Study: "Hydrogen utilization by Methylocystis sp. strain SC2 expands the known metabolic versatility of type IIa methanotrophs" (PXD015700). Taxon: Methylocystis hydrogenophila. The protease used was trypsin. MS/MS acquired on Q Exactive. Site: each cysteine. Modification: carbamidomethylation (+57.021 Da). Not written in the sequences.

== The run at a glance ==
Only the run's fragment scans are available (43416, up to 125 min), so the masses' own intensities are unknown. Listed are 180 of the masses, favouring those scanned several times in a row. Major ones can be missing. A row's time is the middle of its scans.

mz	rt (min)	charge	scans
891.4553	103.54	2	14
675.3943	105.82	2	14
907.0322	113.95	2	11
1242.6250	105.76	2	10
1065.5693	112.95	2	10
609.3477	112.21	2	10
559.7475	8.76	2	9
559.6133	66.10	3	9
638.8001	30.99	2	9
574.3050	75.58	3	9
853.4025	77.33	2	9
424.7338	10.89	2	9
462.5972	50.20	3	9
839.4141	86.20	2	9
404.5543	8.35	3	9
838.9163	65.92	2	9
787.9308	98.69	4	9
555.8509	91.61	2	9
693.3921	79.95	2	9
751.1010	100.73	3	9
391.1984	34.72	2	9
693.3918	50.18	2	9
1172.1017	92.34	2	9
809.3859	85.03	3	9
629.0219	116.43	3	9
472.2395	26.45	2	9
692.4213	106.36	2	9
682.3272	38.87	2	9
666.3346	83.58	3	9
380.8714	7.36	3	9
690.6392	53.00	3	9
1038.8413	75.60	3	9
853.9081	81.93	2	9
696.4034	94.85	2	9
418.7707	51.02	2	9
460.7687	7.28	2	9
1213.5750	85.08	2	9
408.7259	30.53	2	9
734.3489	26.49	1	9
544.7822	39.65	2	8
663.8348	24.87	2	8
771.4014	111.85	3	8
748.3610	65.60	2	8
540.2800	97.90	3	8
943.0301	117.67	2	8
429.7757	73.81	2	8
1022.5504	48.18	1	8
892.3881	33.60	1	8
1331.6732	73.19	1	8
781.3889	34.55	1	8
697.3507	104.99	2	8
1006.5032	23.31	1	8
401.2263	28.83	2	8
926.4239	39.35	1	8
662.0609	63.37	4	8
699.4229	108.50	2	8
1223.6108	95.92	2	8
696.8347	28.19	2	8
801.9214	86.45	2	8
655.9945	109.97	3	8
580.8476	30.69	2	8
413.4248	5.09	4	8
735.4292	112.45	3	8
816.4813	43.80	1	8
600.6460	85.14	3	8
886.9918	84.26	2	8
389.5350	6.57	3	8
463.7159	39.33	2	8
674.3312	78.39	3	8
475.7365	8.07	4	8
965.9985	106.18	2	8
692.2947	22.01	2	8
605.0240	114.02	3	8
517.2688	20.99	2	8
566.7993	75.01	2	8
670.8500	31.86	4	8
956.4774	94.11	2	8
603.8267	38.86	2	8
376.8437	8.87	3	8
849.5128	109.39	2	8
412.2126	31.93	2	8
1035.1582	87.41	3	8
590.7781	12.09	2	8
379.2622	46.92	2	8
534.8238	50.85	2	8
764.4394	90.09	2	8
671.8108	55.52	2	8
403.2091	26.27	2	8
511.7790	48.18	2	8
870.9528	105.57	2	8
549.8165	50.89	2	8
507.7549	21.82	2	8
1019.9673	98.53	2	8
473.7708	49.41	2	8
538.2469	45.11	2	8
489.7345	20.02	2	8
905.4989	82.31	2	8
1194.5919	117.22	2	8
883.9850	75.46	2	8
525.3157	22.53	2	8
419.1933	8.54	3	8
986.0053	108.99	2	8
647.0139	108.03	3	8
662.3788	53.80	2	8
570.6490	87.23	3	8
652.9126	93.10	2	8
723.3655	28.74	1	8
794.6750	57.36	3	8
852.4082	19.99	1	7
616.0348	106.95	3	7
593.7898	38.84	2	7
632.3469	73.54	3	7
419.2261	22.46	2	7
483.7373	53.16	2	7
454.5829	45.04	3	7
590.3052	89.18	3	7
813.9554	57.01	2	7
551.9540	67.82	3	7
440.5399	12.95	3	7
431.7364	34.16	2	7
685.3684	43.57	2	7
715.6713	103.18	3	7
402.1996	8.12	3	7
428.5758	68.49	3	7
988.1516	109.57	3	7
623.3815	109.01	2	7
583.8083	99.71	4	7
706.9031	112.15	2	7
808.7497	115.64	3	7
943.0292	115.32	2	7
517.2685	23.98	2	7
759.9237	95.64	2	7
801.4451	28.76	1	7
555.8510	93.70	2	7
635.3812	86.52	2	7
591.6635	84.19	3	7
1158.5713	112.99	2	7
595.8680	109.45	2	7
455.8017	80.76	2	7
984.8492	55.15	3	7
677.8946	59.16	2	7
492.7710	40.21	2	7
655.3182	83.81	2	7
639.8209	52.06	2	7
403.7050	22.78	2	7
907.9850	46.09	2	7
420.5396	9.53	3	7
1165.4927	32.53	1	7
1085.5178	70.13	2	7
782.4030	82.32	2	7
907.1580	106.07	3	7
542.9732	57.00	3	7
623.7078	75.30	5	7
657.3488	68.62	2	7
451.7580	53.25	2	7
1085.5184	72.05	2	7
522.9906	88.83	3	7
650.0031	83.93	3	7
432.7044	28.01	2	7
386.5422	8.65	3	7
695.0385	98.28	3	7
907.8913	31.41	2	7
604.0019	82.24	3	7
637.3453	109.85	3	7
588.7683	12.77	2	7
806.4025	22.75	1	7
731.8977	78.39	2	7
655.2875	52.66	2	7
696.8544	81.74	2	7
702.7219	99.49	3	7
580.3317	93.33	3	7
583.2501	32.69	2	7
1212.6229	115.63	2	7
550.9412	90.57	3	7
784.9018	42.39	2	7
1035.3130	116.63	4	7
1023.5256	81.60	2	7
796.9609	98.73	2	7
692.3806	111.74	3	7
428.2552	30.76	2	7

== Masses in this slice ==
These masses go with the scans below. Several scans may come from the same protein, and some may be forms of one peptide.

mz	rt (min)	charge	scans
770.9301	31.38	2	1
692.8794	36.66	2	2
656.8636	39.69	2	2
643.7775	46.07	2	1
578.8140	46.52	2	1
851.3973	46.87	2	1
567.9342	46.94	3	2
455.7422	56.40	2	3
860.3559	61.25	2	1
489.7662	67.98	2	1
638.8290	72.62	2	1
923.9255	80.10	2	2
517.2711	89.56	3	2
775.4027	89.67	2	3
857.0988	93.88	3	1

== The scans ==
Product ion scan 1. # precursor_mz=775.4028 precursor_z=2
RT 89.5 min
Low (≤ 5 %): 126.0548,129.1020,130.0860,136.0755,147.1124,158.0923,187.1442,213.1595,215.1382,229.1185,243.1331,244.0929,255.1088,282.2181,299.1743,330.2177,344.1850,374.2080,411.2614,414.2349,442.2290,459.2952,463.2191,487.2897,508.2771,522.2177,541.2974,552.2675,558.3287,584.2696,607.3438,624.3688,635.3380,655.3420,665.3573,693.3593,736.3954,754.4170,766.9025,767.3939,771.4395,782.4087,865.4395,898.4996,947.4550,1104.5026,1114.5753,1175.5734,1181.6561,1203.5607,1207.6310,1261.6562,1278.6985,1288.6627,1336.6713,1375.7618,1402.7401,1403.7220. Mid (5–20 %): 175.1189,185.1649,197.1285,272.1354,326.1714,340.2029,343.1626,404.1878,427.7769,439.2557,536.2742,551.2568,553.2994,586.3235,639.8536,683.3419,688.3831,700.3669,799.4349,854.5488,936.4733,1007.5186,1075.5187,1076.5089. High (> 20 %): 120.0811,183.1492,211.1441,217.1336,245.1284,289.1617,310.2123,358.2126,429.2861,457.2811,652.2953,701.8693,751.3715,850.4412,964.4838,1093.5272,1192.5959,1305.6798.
Annotation:
  175.1189 y1 +R
  289.1617 y2 +N
  404.1878 y3 +D
  551.2568 y4 +F
  751.3715 y6 +VT
  850.4412 y7 +V
  964.4838 y8 +N
  1093.5272 y9 +E
  1192.5959 y10 +V
  1305.6798 y11 +L
  1402.7401 y12 +P
  701.8693 y12++
  245.1284 b2 +FP
  358.2126 b3 +L
  457.2811 b4 +V
  586.3235 b5 +E
  700.3669 b6 +N
  799.4349 b7 +V
  898.4996 b8 +V
  1261.6562 b11 +TFD
  158.0923 y1-NH3
  272.1354 y2-NH3
  947.4550 y8-NH3
  1075.5187 y9-H2O
  1076.5089 y9-NH3
  1175.5734 y10-NH3
  1288.6627 y11-NH3
  693.3593 y12-NH3++
  340.2029 b3-H2O
  683.3419 b6-NH3
  782.4087 b7-NH3
  217.1336 a2
  330.2177 a3
  429.2861 a4
  558.3287 a5
  771.4395 a7
  183.1492 internal-PL-CO
  185.1649 internal-LV-CO
  211.1441 internal-PL
  213.1595 internal-LV
  229.1185 internal-VE
  244.0929 internal-EN
  310.2123 internal-PLV
  343.1626 internal-VEN
  414.2349 internal-NVVT
  439.2557 internal-PLVE
  442.2290 internal-VENV
  463.2191 internal-VTFD
  553.2994 internal-PLVEN
  120.0811 Imm-F
Assignment: FPLVENVVTFDNR
P(correct): 0.99
Protein: Protein HflC (hflC, A0ABX6EMV3, Methylocystis rosea)
Likely interfering peptide: LTEISAAEALETFR/2 at m/z 775.91, with b2 215.1382, y5 665.3573, y6 736.3954, y7 865.4395, y8 936.4733, y9 1007.5186, y11 1207.6310, y12 1336.6713

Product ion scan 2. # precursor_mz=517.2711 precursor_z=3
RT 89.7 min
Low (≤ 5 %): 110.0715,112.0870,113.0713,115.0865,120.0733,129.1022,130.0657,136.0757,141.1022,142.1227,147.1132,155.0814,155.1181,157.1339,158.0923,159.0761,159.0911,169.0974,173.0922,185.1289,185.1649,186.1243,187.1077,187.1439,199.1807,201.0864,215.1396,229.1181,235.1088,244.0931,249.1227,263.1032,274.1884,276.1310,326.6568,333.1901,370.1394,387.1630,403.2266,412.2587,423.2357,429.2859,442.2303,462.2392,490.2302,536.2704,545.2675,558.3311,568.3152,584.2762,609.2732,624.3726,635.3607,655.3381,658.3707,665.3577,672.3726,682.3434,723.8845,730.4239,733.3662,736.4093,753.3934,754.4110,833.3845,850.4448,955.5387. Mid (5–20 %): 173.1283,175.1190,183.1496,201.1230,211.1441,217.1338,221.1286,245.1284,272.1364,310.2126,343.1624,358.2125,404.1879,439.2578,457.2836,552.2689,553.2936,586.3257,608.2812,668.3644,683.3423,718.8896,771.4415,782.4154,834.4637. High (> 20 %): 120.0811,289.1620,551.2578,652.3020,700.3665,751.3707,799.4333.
Same neutral mass as scan 1, at another charge and at about the same time. The peaks in common include that scan's b6, b7, y1, y2, y3, y4, y6 and y7.
Annotation:
  175.1190 y1 +R
  289.1620 y2 +N
  404.1879 y3 +D
  551.2578 y4 +F
  276.1310 y4++
  652.3020 y5 +T
  326.6568 y5++
  751.3707 y6 +V
  850.4448 y7 +V
  245.1284 b2 +FP
  358.2125 b3 +L
  457.2836 b4 +V
  586.3257 b5 +E
  700.3665 b6 +N
  799.4333 b7 +V
  158.0923 y1-NH3
  272.1364 y2-NH3
  387.1630 y3-NH3
  733.3662 y6-H2O
  568.3152 b5-H2O
  683.3423 b6-NH3
  782.4154 b7-NH3
  217.1338 a2
  429.2859 a4
  558.3311 a5
  672.3726 a6
  771.4415 a7
  173.1283 internal-VT-CO
  183.1496 internal-PL-CO
  201.1230 internal-VT
  211.1441 internal-PL
  221.1286 internal-TF-CO
  229.1181 internal-VE
  235.1088 internal-FD-CO
  244.0931 internal-EN
  249.1227 internal-TF
  263.1032 internal-FD
  310.2126 internal-PLV
  343.1624 internal-VEN
  439.2578 internal-PLVE
  442.2303 internal-VENV
  112.0870 Imm-R-NH3
  120.0811 Imm-F
Assignment: FPLVENVVTFDNR
P(correct): 0.99
Protein: Protein HflC (hflC, A0ABX6EMV3, Methylocystis rosea)

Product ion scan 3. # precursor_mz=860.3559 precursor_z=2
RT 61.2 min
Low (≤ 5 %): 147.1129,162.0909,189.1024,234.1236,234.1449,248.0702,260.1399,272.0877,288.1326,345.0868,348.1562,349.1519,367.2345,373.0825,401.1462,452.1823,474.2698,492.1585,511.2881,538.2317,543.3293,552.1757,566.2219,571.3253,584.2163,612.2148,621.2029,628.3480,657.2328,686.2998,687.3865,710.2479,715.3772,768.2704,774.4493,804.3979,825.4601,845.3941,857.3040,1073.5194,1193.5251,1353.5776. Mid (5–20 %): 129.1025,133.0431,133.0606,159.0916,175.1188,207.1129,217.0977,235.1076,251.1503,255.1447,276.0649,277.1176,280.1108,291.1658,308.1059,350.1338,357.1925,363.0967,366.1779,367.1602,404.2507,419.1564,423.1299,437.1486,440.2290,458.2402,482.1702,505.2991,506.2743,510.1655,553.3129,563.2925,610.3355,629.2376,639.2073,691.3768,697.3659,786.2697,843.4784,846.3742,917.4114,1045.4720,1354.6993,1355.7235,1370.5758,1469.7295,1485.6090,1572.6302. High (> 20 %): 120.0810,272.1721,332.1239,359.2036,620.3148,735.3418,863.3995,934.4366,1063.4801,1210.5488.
Annotation:
  175.1188 y1 +R
  272.1721 y2 +P
  359.2036 y3 +S
  506.2743 y4 +F
  563.2925 y5 +G
  620.3148 y6 +G
  735.3418 y7 +D
  863.3995 y8 +Q
  934.4366 y9 +A
  1063.4801 y10 +E
  1210.5488 y11 +F
  1370.5758 y12 +C
  1485.6090 y13 +D
  1572.6302 y14 +S
  235.1076 b2 +FS
  350.1338 b3 +D
  510.1655 b4 +C
  657.2328 b5 +F
  786.2697 b6 +E
  255.1447 y2-NH3
  845.3941 y8-H2O
  846.3742 y8-NH3
  917.4114 y9-NH3
  1045.4720 y10-H2O
  1193.5251 y11-NH3
  217.0977 b2-H2O
  332.1239 b3-H2O
  492.1585 b4-H2O
  768.2704 b6-H2O
  207.1129 a2
  482.1702 a4
  629.2376 a5
  248.0702 internal-DC-CO
  276.0649 internal-DC
  277.1176 internal-FE
  280.1108 internal-CF-CO
  308.1059 internal-CF
  345.0868 internal-SDC-H2O
  348.1562 internal-FEA
  349.1519 internal-GGFS
  363.0967 internal-SDC
  423.1299 internal-DCF
  437.1486 internal-CFE
  552.1757 internal-DCFE
  120.0810 Imm-F
  133.0431 Imm-C(cam)
Assignment: FSDCFEAQDGGFSPR
P(correct): 0.99
Protein: DUF1190 domain-containing protein (F7D13_14655, A0ABX6EKY8, Methylocystis rosea)

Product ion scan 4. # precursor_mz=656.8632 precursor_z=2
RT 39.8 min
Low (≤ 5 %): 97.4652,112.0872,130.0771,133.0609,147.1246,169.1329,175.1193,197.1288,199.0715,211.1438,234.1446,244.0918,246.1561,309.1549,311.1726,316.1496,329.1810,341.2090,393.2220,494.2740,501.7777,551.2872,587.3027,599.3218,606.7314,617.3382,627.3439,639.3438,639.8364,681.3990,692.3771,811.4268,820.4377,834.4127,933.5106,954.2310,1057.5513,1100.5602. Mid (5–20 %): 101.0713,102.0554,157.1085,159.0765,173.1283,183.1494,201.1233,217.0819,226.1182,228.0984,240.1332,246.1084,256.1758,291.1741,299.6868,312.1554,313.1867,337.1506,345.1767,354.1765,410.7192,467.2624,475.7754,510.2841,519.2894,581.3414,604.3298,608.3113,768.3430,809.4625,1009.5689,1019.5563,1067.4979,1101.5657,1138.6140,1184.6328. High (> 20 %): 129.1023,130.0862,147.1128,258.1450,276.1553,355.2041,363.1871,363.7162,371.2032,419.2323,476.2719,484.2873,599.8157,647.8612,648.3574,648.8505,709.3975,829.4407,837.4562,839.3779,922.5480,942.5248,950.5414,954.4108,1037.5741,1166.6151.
Annotation:
  147.1128 y1 +K
  276.1553 y2 +E
  363.1871 y3 +S
  476.2719 y4 +I
  604.3298 y5 +Q
  829.4407 y7 +PQ
  942.5248 y8 +L
  1057.5513 y9 +D
  256.1758 b2 +RV
  371.2032 b3 +D
  484.2873 b4 +L
  581.3414 b5 +P
  291.1741 b5++
  709.3975 b6 +Q
  355.2041 b6++
  837.4562 b7 +Q
  419.2323 b7++
  950.5414 b8 +I
  475.7754 b8++
  1037.5741 b9 +S
  519.2894 b9++
  1166.6151 b10 +E
  129.1023 y1-H2O
  130.0862 y1-NH3
  258.1450 y2-H2O
  345.1767 y3-H2O
  587.3027 y5-NH3
  811.4268 y7-H2O
  1138.6140 y10-H2O
  354.1765 b3-NH3
  467.2624 b4-NH3
  692.3771 b6-NH3
  820.4377 b7-NH3
  410.7192 b7-NH3++
  933.5106 b8-NH3
  1019.5563 b9-H2O
  510.2841 b9-H2O++
  681.3990 a6
  809.4625 a7
  922.5480 a8
  647.8612 parent-H2O++
  648.3574 parent-NH3++
  173.1283 internal-IS-CO
  183.1494 internal-LP-CO
  199.0715 internal-SE-H2O
  201.1233 internal-IS
  211.1438 internal-LP
  217.0819 internal-SE
  226.1182 internal-PQ
  311.1726 internal-QIS-H2O
  329.1810 internal-QIS
  101.0713 Imm-Q
  102.0554 Imm-E
  112.0872 Imm-R-NH3
Assignment: RVDLPQQISEK
P(correct): 0.99
Protein: Protein HflC (hflC, A0ABX6EMV3, Methylocystis rosea)

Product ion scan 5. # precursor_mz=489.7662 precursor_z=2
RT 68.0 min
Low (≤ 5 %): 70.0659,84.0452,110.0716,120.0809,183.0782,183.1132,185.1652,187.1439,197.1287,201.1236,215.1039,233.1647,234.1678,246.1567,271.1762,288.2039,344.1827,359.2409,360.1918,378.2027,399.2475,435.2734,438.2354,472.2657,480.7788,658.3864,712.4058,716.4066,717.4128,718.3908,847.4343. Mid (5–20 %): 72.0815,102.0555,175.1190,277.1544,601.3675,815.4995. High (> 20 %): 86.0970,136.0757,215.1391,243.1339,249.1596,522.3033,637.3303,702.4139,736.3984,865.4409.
Annotation:
  175.1190 y1 +R
  288.2039 y2 +I
  435.2734 y3 +F
  522.3033 y4 +S
  637.3303 y5 +D
  736.3984 y6 +V
  865.4409 y7 +E
  243.1339 b2 +LE
  271.1762 y2-NH3
  718.3908 y6-H2O
  360.1918 y6-NH3++
  847.4343 y7-H2O
  215.1391 a2
  215.1039 internal-VD
  72.0815 Imm-V
  84.0452 Imm-E-H2O
  86.0970 Imm-L/I
  102.0555 Imm-E
  120.0809 Imm-F
Assignment: LEVDSFIR
P(correct): 0.99
Protein: Protein HflC (hflC, A0ABX6EMV3, Methylocystis rosea)

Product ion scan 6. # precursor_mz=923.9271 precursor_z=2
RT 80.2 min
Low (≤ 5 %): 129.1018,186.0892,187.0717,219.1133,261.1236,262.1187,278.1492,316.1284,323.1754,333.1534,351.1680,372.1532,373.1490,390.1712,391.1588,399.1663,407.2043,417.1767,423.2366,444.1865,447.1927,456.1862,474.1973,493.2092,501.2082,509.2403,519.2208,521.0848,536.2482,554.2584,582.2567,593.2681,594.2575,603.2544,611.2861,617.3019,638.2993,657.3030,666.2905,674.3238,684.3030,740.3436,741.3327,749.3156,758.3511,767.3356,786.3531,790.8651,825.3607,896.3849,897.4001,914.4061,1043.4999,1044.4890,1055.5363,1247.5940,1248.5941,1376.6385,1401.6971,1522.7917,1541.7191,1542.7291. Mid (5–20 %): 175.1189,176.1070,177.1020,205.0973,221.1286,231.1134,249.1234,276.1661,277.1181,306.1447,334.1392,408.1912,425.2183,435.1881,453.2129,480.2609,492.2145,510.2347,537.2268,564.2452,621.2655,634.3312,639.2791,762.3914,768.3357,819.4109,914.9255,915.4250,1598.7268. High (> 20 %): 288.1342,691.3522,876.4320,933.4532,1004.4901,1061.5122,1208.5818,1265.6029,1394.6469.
Annotation: none
Assignment: no confident match

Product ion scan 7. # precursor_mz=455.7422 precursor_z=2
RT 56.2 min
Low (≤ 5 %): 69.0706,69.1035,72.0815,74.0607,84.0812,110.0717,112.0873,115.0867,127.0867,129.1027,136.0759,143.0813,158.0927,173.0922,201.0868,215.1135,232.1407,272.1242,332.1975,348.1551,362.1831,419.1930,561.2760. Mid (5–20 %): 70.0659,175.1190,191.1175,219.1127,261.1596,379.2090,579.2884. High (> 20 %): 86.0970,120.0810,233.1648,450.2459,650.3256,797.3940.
Annotation:
  175.1190 y1 +R
  232.1407 y2 +G
  379.2090 y3 +F
  450.2459 y4 +A
  579.2884 y5 +E
  650.3256 y6 +A
  797.3940 y7 +F
  261.1596 b2 +IF
  332.1975 b3 +A
  158.0927 y1-NH3
  215.1135 y2-NH3
  362.1831 y3-NH3
  561.2760 y5-H2O
  233.1648 a2
  173.0922 internal-AE-CO
  191.1175 internal-FA-CO
  201.0868 internal-AE
  219.1127 internal-FA
  272.1242 internal-AEA
  348.1551 internal-FAE
  419.1930 internal-FAEA
  86.0970 Imm-L/I
  112.0873 Imm-R-NH3
  120.0810 Imm-F
Assignment: IFAEAFGR
P(correct): 0.99
Protein: Protein HflC (hflC, A0ABX6EMV3, Methylocystis rosea)

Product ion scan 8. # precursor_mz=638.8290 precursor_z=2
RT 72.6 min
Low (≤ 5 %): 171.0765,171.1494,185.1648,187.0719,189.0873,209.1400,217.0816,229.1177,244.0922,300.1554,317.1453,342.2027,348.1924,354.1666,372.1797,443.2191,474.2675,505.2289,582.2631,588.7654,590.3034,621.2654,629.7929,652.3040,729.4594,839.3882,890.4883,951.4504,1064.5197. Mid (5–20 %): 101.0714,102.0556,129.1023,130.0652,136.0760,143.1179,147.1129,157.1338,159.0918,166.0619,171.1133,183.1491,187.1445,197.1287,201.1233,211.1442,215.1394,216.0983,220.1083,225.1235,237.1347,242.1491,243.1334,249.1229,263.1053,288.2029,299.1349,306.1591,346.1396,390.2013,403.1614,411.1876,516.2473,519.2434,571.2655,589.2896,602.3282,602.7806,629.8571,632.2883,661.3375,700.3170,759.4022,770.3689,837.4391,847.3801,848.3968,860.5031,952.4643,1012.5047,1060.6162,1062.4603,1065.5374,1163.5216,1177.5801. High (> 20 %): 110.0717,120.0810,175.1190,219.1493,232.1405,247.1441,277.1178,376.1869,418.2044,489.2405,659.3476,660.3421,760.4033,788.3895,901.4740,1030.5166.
Annotation:
  175.1190 y1 +R
  232.1405 y2 +G
  418.2044 y4 +GE
  489.2405 y5 +A
  602.3282 y6 +L
  659.3476 y7 +G
  788.3895 y8 +E
  901.4740 y9 +L
  1030.5166 y10 +E
  1177.5801 y11 +F
  247.1441 b2 +VF
  376.1869 b3 +E
  1012.5047 y10-H2O
  219.1493 a2
  348.1924 a3
  143.1179 internal-GL-CO
  171.1133 internal-GL
  187.0719 internal-EG
  215.1394 internal-EL-CO
  225.1235 internal-EL-H2O
  242.1491 internal-GLA
  243.1334 internal-EL
  244.0922 internal-GEG
  249.1229 internal-FE-CO
  277.1178 internal-FE
  300.1554 internal-LEG
  354.1666 internal-ELE-H2O
  372.1797 internal-ELE
  390.2013 internal-FEL
  519.2434 internal-FELE
  102.0556 Imm-E
  120.0810 Imm-F
Assignment: VFELEGLAGEGR
P(correct): 0.99
Protein: DNA repair protein RadA (radA, A0ABX6EDV0, Methylocystis rosea)

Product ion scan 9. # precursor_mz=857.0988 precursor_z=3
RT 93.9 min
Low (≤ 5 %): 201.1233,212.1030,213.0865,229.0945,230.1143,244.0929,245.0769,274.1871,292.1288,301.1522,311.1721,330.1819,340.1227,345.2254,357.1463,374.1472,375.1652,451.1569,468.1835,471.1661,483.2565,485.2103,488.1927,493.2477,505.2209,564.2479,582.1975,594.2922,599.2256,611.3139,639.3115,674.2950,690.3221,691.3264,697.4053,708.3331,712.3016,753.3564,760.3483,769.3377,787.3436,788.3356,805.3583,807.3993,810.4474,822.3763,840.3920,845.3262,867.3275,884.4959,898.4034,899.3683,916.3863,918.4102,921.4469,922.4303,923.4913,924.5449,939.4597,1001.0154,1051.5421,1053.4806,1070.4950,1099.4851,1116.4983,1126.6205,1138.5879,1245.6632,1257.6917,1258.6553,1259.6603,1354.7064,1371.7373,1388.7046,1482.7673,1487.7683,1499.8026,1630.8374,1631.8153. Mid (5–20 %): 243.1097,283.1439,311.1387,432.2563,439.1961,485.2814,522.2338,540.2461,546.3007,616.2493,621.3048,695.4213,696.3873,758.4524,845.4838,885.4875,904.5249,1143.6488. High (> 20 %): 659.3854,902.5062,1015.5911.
Annotation:
  274.1871 y2 +VR
  345.2254 y3 +A
  432.2563 y4 +S
  546.3007 y5 +N
  659.3854 y6 +L
  758.4524 y7 +V
  845.4838 y8 +S
  902.5062 y9 +G
  1015.5911 y10 +L
  1143.6488 y11 +Q
  1257.6917 y12 +N
  1371.7373 y13 +N
  1499.8026 y15 +GA
  1630.8374 y16 +M
  311.1387 b2 +FY
  439.1961 b3 +Q
  540.2461 b4 +T
  639.3115 b5 +V
  753.3564 b6 +N
  840.3920 b7 +S
  939.4597 b8 +V
  1070.4950 b9 +M
  884.4959 y9-H2O
  885.4875 y9-NH3
  1126.6205 y11-NH3
  1354.7064 y13-NH3
  1482.7673 y15-NH3
  807.3993 y16-NH3++
  522.2338 b4-H2O
  621.3048 b5-H2O
  822.3763 b7-H2O
  921.4469 b8-H2O
  922.4303 b8-NH3
  1053.4806 b9-NH3
  283.1439 a2
  201.1233 internal-TV
  212.1030 internal-QT-H2O
  229.0945 internal-NN
  230.1143 internal-QT
  243.1097 internal-NQ
  292.1288 internal-YQ
  301.1522 internal-VNS
  374.1472 internal-MGAN
Assignment: FYQTVNSVMGANNQLGSVLNSAVR
P(correct): 0.99
Protein: Protein HflC (hflC, A0ABX6EMV3, Methylocystis rosea)

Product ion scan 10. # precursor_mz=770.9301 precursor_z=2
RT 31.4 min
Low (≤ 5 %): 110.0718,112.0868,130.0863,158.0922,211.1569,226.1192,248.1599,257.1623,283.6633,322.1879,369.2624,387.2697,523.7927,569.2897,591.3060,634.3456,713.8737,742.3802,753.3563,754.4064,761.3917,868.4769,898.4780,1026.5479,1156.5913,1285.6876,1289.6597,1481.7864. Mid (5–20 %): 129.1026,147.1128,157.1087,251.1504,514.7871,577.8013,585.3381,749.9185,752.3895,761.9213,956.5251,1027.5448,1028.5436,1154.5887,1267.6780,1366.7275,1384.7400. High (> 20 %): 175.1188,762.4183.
Annotation:
  175.1188 y1 +R
  387.2697 y3 +IV
  956.5251 y8
  1285.6876 y11 +LSE
  1384.7400 y12 +V
  369.2624 b3 +RVL
  585.3381 b5 +SE
  898.4780 b8 +ANQ
  1026.5479 b9 +Q
  1154.5887 b10 +Q
  577.8013 b10++
  1267.6780 b11 +I
  634.3456 b11++
  1366.7275 b12 +V
  157.1087 y1-H2O
  158.0922 y1-NH3
  257.1623 y2-NH3
  754.4064 y6-NH3
  868.4769 y7-NH3
  569.2897 b10-NH3++
  761.9213 parent-H2O++
  762.4183 parent-NH3++
  112.0868 Imm-R-NH3
Assignment: RVLSEANQQQIVR
P(correct): 0.99
Protein: Protein HflC (hflC, A0ABX6EMV3, Methylocystis rosea)

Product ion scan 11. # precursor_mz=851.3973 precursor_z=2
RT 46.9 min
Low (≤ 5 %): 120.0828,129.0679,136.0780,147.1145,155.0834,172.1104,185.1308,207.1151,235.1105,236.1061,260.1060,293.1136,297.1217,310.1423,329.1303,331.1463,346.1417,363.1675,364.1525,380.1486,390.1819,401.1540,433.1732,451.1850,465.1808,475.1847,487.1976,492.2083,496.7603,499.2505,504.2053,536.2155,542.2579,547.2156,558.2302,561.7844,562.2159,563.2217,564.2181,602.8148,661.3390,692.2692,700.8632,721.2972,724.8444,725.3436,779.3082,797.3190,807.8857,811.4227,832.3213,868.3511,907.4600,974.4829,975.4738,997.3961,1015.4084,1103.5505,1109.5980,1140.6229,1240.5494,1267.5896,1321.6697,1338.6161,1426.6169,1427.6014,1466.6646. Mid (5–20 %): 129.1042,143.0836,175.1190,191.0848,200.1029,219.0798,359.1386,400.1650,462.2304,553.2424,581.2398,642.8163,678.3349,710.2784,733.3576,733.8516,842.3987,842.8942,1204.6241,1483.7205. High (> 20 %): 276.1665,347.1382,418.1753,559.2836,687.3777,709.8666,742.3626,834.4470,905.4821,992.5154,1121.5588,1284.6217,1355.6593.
Annotation:
  175.1190 y1 +R
  276.1665 y2 +T
  462.2304 y4 +GE
  559.2836 y5 +P
  687.3777 y6 +K
  834.4470 y7 +F
  905.4821 y8 +A
  992.5154 y9 +S
  496.7603 y9++
  1121.5588 y10 +E
  1284.6217 y11 +Y
  642.8163 y11++
  1355.6593 y12 +A
  678.3349 y12++
  1483.7205 y13 +Q
  742.3626 y13++
  807.8857 y14++ +M
  219.0798 b2 +SM
  347.1382 b3 +Q
  418.1753 b4 +A
  581.2398 b5 +Y
  710.2784 b6 +E
  797.3190 b7 +S
  868.3511 b8 +A
  542.2579 y5-NH3
  1103.5505 y10-H2O
  1267.5896 y11-NH3
  733.3576 y13-H2O++
  733.8516 y13-NH3++
  329.1303 b3-H2O
  400.1650 b4-H2O
  564.2181 b5-NH3
  692.2692 b6-H2O
  779.3082 b7-H2O
  191.0848 a2
  390.1819 a4
  553.2424 a5
  842.3987 parent-H2O++
  155.0834 internal-PG
  200.1029 internal-QA
  260.1060 internal-MQ
  293.1136 internal-YE
  331.1463 internal-MQA
  346.1417 internal-AYE-H2O
  363.1675 internal-QAY
  364.1525 internal-AYE
  451.1850 internal-AYES
  492.2083 internal-QAYE
  120.0828 Imm-F
  136.0780 Imm-Y
  842.8942 parent-H2O++ isotope
Assignment: SMQAYESAFKPGETR
P(correct): 0.99
Protein: Protein HflC (hflC, A0ABX6EMV3, Methylocystis rosea)

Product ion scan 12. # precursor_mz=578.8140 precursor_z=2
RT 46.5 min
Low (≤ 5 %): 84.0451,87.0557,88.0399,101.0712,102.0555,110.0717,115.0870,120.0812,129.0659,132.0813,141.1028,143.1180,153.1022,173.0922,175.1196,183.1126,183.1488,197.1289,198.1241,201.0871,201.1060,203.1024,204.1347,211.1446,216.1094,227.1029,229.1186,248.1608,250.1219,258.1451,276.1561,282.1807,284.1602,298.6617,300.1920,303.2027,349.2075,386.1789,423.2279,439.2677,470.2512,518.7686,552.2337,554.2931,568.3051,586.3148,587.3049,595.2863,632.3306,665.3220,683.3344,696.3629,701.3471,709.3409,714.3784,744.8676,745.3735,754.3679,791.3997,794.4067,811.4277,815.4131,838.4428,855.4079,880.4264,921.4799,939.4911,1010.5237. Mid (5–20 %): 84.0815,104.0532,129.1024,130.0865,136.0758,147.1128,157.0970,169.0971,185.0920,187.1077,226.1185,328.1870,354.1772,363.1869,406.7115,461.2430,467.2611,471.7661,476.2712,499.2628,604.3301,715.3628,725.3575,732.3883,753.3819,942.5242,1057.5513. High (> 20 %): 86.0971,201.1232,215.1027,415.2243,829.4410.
Relative to scan 4, the neutral mass is about 156.10 Da lighter. Recurring here: that scan's y1, y2, y3, y4, y5, y7, y8 and y9. Shifted by that mass: that scan's b3 to 215.1027 (b2 here), b4 to 328.1870 (b3 here), b10 to 1010.5237 (b9 here).
Annotation:
  147.1128 y1 +K
  276.1561 y2 +E
  363.1869 y3 +S
  476.2712 y4 +I
  604.3301 y5 +Q
  732.3883 y6 +Q
  829.4410 y7 +P
  415.2243 y7++
  942.5242 y8 +L
  471.7661 y8++
  1057.5513 y9 +D
  215.1027 b2 +VD
  328.1870 b3 +L
  1010.5237 b9
  129.1024 y1-H2O
  130.0865 y1-NH3
  258.1451 y2-H2O
  586.3148 y5-H2O
  587.3049 y5-NH3
  714.3784 y6-H2O
  715.3628 y6-NH3
  811.4277 y7-H2O
  406.7115 y7-NH3++
  187.1077 a2
  300.1920 a3
  183.1126 internal-IS-H2O
  183.1488 internal-LP-CO
  198.1241 internal-PQ-CO
  201.1232 internal-IS
  211.1446 internal-LP
  226.1185 internal-PQ
  229.1186 internal-DL
  354.1772 internal-PQQ
  467.2611 internal-LPQQ
  554.2931 internal-PQQIS
  683.3344 internal-PQQISE
  84.0451 Imm-E-H2O
  84.0815 Imm-K-NH3
  86.0971 Imm-L/I
  88.0399 Imm-D
  101.0712 Imm-Q
  102.0555 Imm-E
Assignment: VDLPQQISEK
P(correct): 0.99
Protein: Protein HflC (hflC, A0ABX6EMV3, Methylocystis rosea)

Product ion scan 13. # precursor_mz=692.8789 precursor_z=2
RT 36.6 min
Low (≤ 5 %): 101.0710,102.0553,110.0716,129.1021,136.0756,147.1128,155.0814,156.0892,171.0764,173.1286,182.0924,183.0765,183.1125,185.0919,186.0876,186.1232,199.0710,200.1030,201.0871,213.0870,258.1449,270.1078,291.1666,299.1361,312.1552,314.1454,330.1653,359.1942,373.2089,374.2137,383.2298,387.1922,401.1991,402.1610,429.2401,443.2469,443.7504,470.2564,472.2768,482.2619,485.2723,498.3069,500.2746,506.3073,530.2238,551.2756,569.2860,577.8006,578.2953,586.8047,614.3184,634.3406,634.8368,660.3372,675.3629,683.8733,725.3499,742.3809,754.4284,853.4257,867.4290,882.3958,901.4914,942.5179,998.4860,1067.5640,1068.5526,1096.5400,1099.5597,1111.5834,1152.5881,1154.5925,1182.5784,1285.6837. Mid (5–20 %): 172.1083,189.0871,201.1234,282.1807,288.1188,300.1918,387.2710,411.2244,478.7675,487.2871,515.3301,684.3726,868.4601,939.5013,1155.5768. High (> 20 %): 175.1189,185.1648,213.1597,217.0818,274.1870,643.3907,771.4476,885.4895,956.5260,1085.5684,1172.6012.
Compared with scan 10, the neutral mass is about 156.10 Da lighter. The peaks in common include scan 10's y1, y3, y8 and y11. Moved by the same mass: that scan's b3 to 213.1597 (b2 here), b10 to 998.4860 (b9 here), b11 to 1111.5834 (b10 here).
Annotation:
  175.1189 y1 +R
  274.1870 y2 +V
  387.2710 y3 +I
  515.3301 y4 +Q
  643.3907 y5 +Q
  771.4476 y6 +Q
  885.4895 y7 +N
  443.2469 y7++
  956.5260 y8 +A
  478.7675 y8++
  1085.5684 y9 +E
  1172.6012 y10 +S
  586.8047 y10++
  1285.6837 y11 +L
  213.1597 b2 +VL
  300.1918 b3 +S
  500.2746 b5 +EA
  614.3184 b6 +N
  998.4860 b9 +QQQ
  1111.5834 b10 +I
  498.3069 y4-NH3
  868.4601 y7-NH3
  939.5013 y8-NH3
  470.2564 y8-NH3++
  1067.5640 y9-H2O
  1068.5526 y9-NH3
  1154.5925 y10-H2O
  1155.5768 y10-NH3
  577.8006 y10-H2O++
  578.2953 y10-NH3++
  634.3406 y11-H2O++
  634.8368 y11-NH3++
  282.1807 b3-H2O
  411.2244 b4-H2O
  482.2619 b5-H2O
  725.3499 b7-NH3
  185.1648 a2
  472.2768 a5
  683.8733 parent-H2O++
  684.3726 parent-NH3++
  173.1286 internal-LS-CO
  183.0765 internal-EA-H2O
  183.1125 internal-LS-H2O
  186.0876 internal-AN
  189.0871 internal-SE-CO
  199.0710 internal-SE-H2O
  201.0871 internal-EA
  201.1234 internal-LS
  217.0818 internal-SE
  270.1078 internal-SEA-H2O
  288.1188 internal-SEA
  312.1552 internal-LSE-H2O
  314.1454 internal-ANQ
  330.1653 internal-LSE
  402.1610 internal-SEAN
  101.0710 Imm-Q
  102.0553 Imm-E
  443.7504 y7++ isotope
Assignment: VLSEANQQQIVR
P(correct): 0.99
Protein: Protein HflC (hflC, A0ABX6EMV3, Methylocystis rosea)

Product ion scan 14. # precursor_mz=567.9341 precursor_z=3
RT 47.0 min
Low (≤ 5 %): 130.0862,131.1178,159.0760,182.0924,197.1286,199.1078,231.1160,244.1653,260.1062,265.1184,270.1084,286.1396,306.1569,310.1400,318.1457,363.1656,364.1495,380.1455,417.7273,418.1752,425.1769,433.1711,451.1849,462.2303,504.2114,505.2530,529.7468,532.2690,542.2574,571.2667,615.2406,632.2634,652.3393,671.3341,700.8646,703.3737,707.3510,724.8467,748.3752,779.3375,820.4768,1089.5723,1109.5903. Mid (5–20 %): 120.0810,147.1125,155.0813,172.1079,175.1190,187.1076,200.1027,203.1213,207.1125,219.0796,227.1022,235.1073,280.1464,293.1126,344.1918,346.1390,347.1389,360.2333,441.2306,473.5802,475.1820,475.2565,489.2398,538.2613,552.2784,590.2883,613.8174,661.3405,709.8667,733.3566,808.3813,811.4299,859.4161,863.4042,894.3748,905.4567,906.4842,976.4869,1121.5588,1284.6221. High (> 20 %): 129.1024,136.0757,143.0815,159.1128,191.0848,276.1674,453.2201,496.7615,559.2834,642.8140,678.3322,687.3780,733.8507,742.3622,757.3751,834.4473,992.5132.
The same neutral mass as scan 11, in a different charge state and at about the same time. Shared peaks include scan 11's y7, y9, y9++, y10, y11, y11++, y12++ and y13++.
Annotation:
  175.1190 y1 +R
  276.1674 y2 +T
  462.2303 y4 +GE
  559.2834 y5 +P
  280.1464 y5++
  687.3780 y6 +K
  344.1918 y6++
  834.4473 y7 +F
  417.7273 y7++
  992.5132 y9 +SA
  496.7615 y9++
  1121.5588 y10 +E
  1284.6221 y11 +Y
  642.8140 y11++
  678.3322 y12++ +A
  742.3622 y13++ +Q
  219.0796 b2 +SM
  347.1389 b3 +Q
  418.1752 b4 +A
  542.2574 y5-NH3
  552.2784 y10-H2O++
  733.3566 y13-H2O++
  733.8507 y13-NH3++
  191.0848 a2
  155.0813 internal-PG
  159.0760 internal-SA
  172.1079 internal-QA-CO
  200.1027 internal-QA
  207.1125 internal-AY-CO
  235.1073 internal-AY
  260.1062 internal-MQ
  265.1184 internal-YE-CO
  293.1126 internal-YE
  346.1390 internal-AYE-H2O
  363.1656 internal-QAY
  364.1495 internal-AYE
  380.1455 internal-YES
  451.1849 internal-AYES
  120.0810 Imm-F
  136.0757 Imm-Y
Assignment: SMQAYESAFKPGETR
P(correct): 0.99
Protein: Protein HflC (hflC, A0ABX6EMV3, Methylocystis rosea)

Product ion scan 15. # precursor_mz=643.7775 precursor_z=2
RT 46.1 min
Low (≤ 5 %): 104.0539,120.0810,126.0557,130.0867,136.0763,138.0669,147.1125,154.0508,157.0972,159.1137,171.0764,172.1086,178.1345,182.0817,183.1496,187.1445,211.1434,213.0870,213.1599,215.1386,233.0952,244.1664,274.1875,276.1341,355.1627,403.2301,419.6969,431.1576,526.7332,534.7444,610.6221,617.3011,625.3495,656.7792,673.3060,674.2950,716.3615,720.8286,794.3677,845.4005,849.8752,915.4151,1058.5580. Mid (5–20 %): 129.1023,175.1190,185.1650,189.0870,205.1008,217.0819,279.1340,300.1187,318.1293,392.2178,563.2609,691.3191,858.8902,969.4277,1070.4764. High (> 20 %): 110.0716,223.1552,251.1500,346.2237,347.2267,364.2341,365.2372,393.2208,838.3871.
Annotation:
  175.1190 y1 +R
  274.1875 y2 +V
  403.2301 y3 +E
  563.2609 y4 +C
  691.3191 y5 +Q
  838.3871 y6 +F
  419.6969 y6++
  969.4277 y7 +M
  1070.4764 y8 +T
  217.0819 b2 +SE
  318.1293 b3 +T
  673.3060 y5-H2O
  674.2950 y5-NH3
  526.7332 y8-H2O++
  300.1187 b3-H2O
  431.1576 b4-H2O
  189.0870 a2
  104.0539 Imm-M
  120.0810 Imm-F
Assignment: SETMFQCEVR
P(correct): 0.99
Protein: DUF1190 domain-containing protein (F7D13_14655, A0ABX6EKY8, Methylocystis rosea)

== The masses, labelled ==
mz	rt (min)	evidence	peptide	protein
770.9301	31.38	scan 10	RVLSEANQQQIVR	hflC
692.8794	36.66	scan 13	VLSEANQQQIVR	hflC
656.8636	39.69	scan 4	RVDLPQQISEK	hflC
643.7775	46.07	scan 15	SETMFQCEVR	DUF1190 domain-containing protein (A0ABX6EKY8)
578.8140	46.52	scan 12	VDLPQQISEK	hflC
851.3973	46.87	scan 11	SMQAYESAFKPGETR	hflC
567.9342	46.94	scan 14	SMQAYESAFKPGETR	hflC
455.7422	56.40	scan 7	IFAEAFGR	hflC
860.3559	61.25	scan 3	FSDCFEAQDGGFSPR	DUF1190 domain-containing protein (A0ABX6EKY8)
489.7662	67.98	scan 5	LEVDSFIR	hflC
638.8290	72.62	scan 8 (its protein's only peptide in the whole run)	VFELEGLAGEGR	radA (rests on one peptide)
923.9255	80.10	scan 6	unlabelled	-
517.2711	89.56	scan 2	FPLVENVVTFDNR	hflC
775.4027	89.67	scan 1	FPLVENVVTFDNR	hflC
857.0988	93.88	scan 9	FYQTVNSVMGANNQLGSVLNSAVR	hflC

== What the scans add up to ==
- Scans 1, 2, 4, 5, 7, 9, 10, 11, 12, 13 and 14: 9 peptides of Protein HflC (hflC, A0ABX6EMV3, Methylocystis rosea). These scans cover residues 57-69, 88-95, 104-140, 172-182, 242-249 and 259-273 of its 308 residues.
- Scans 3 and 15: 2 peptides of DUF1190 domain-containing protein (F7D13_14655, A0ABX6EKY8, Methylocystis rosea). These scans cover residues 69-93 of its 130 residues.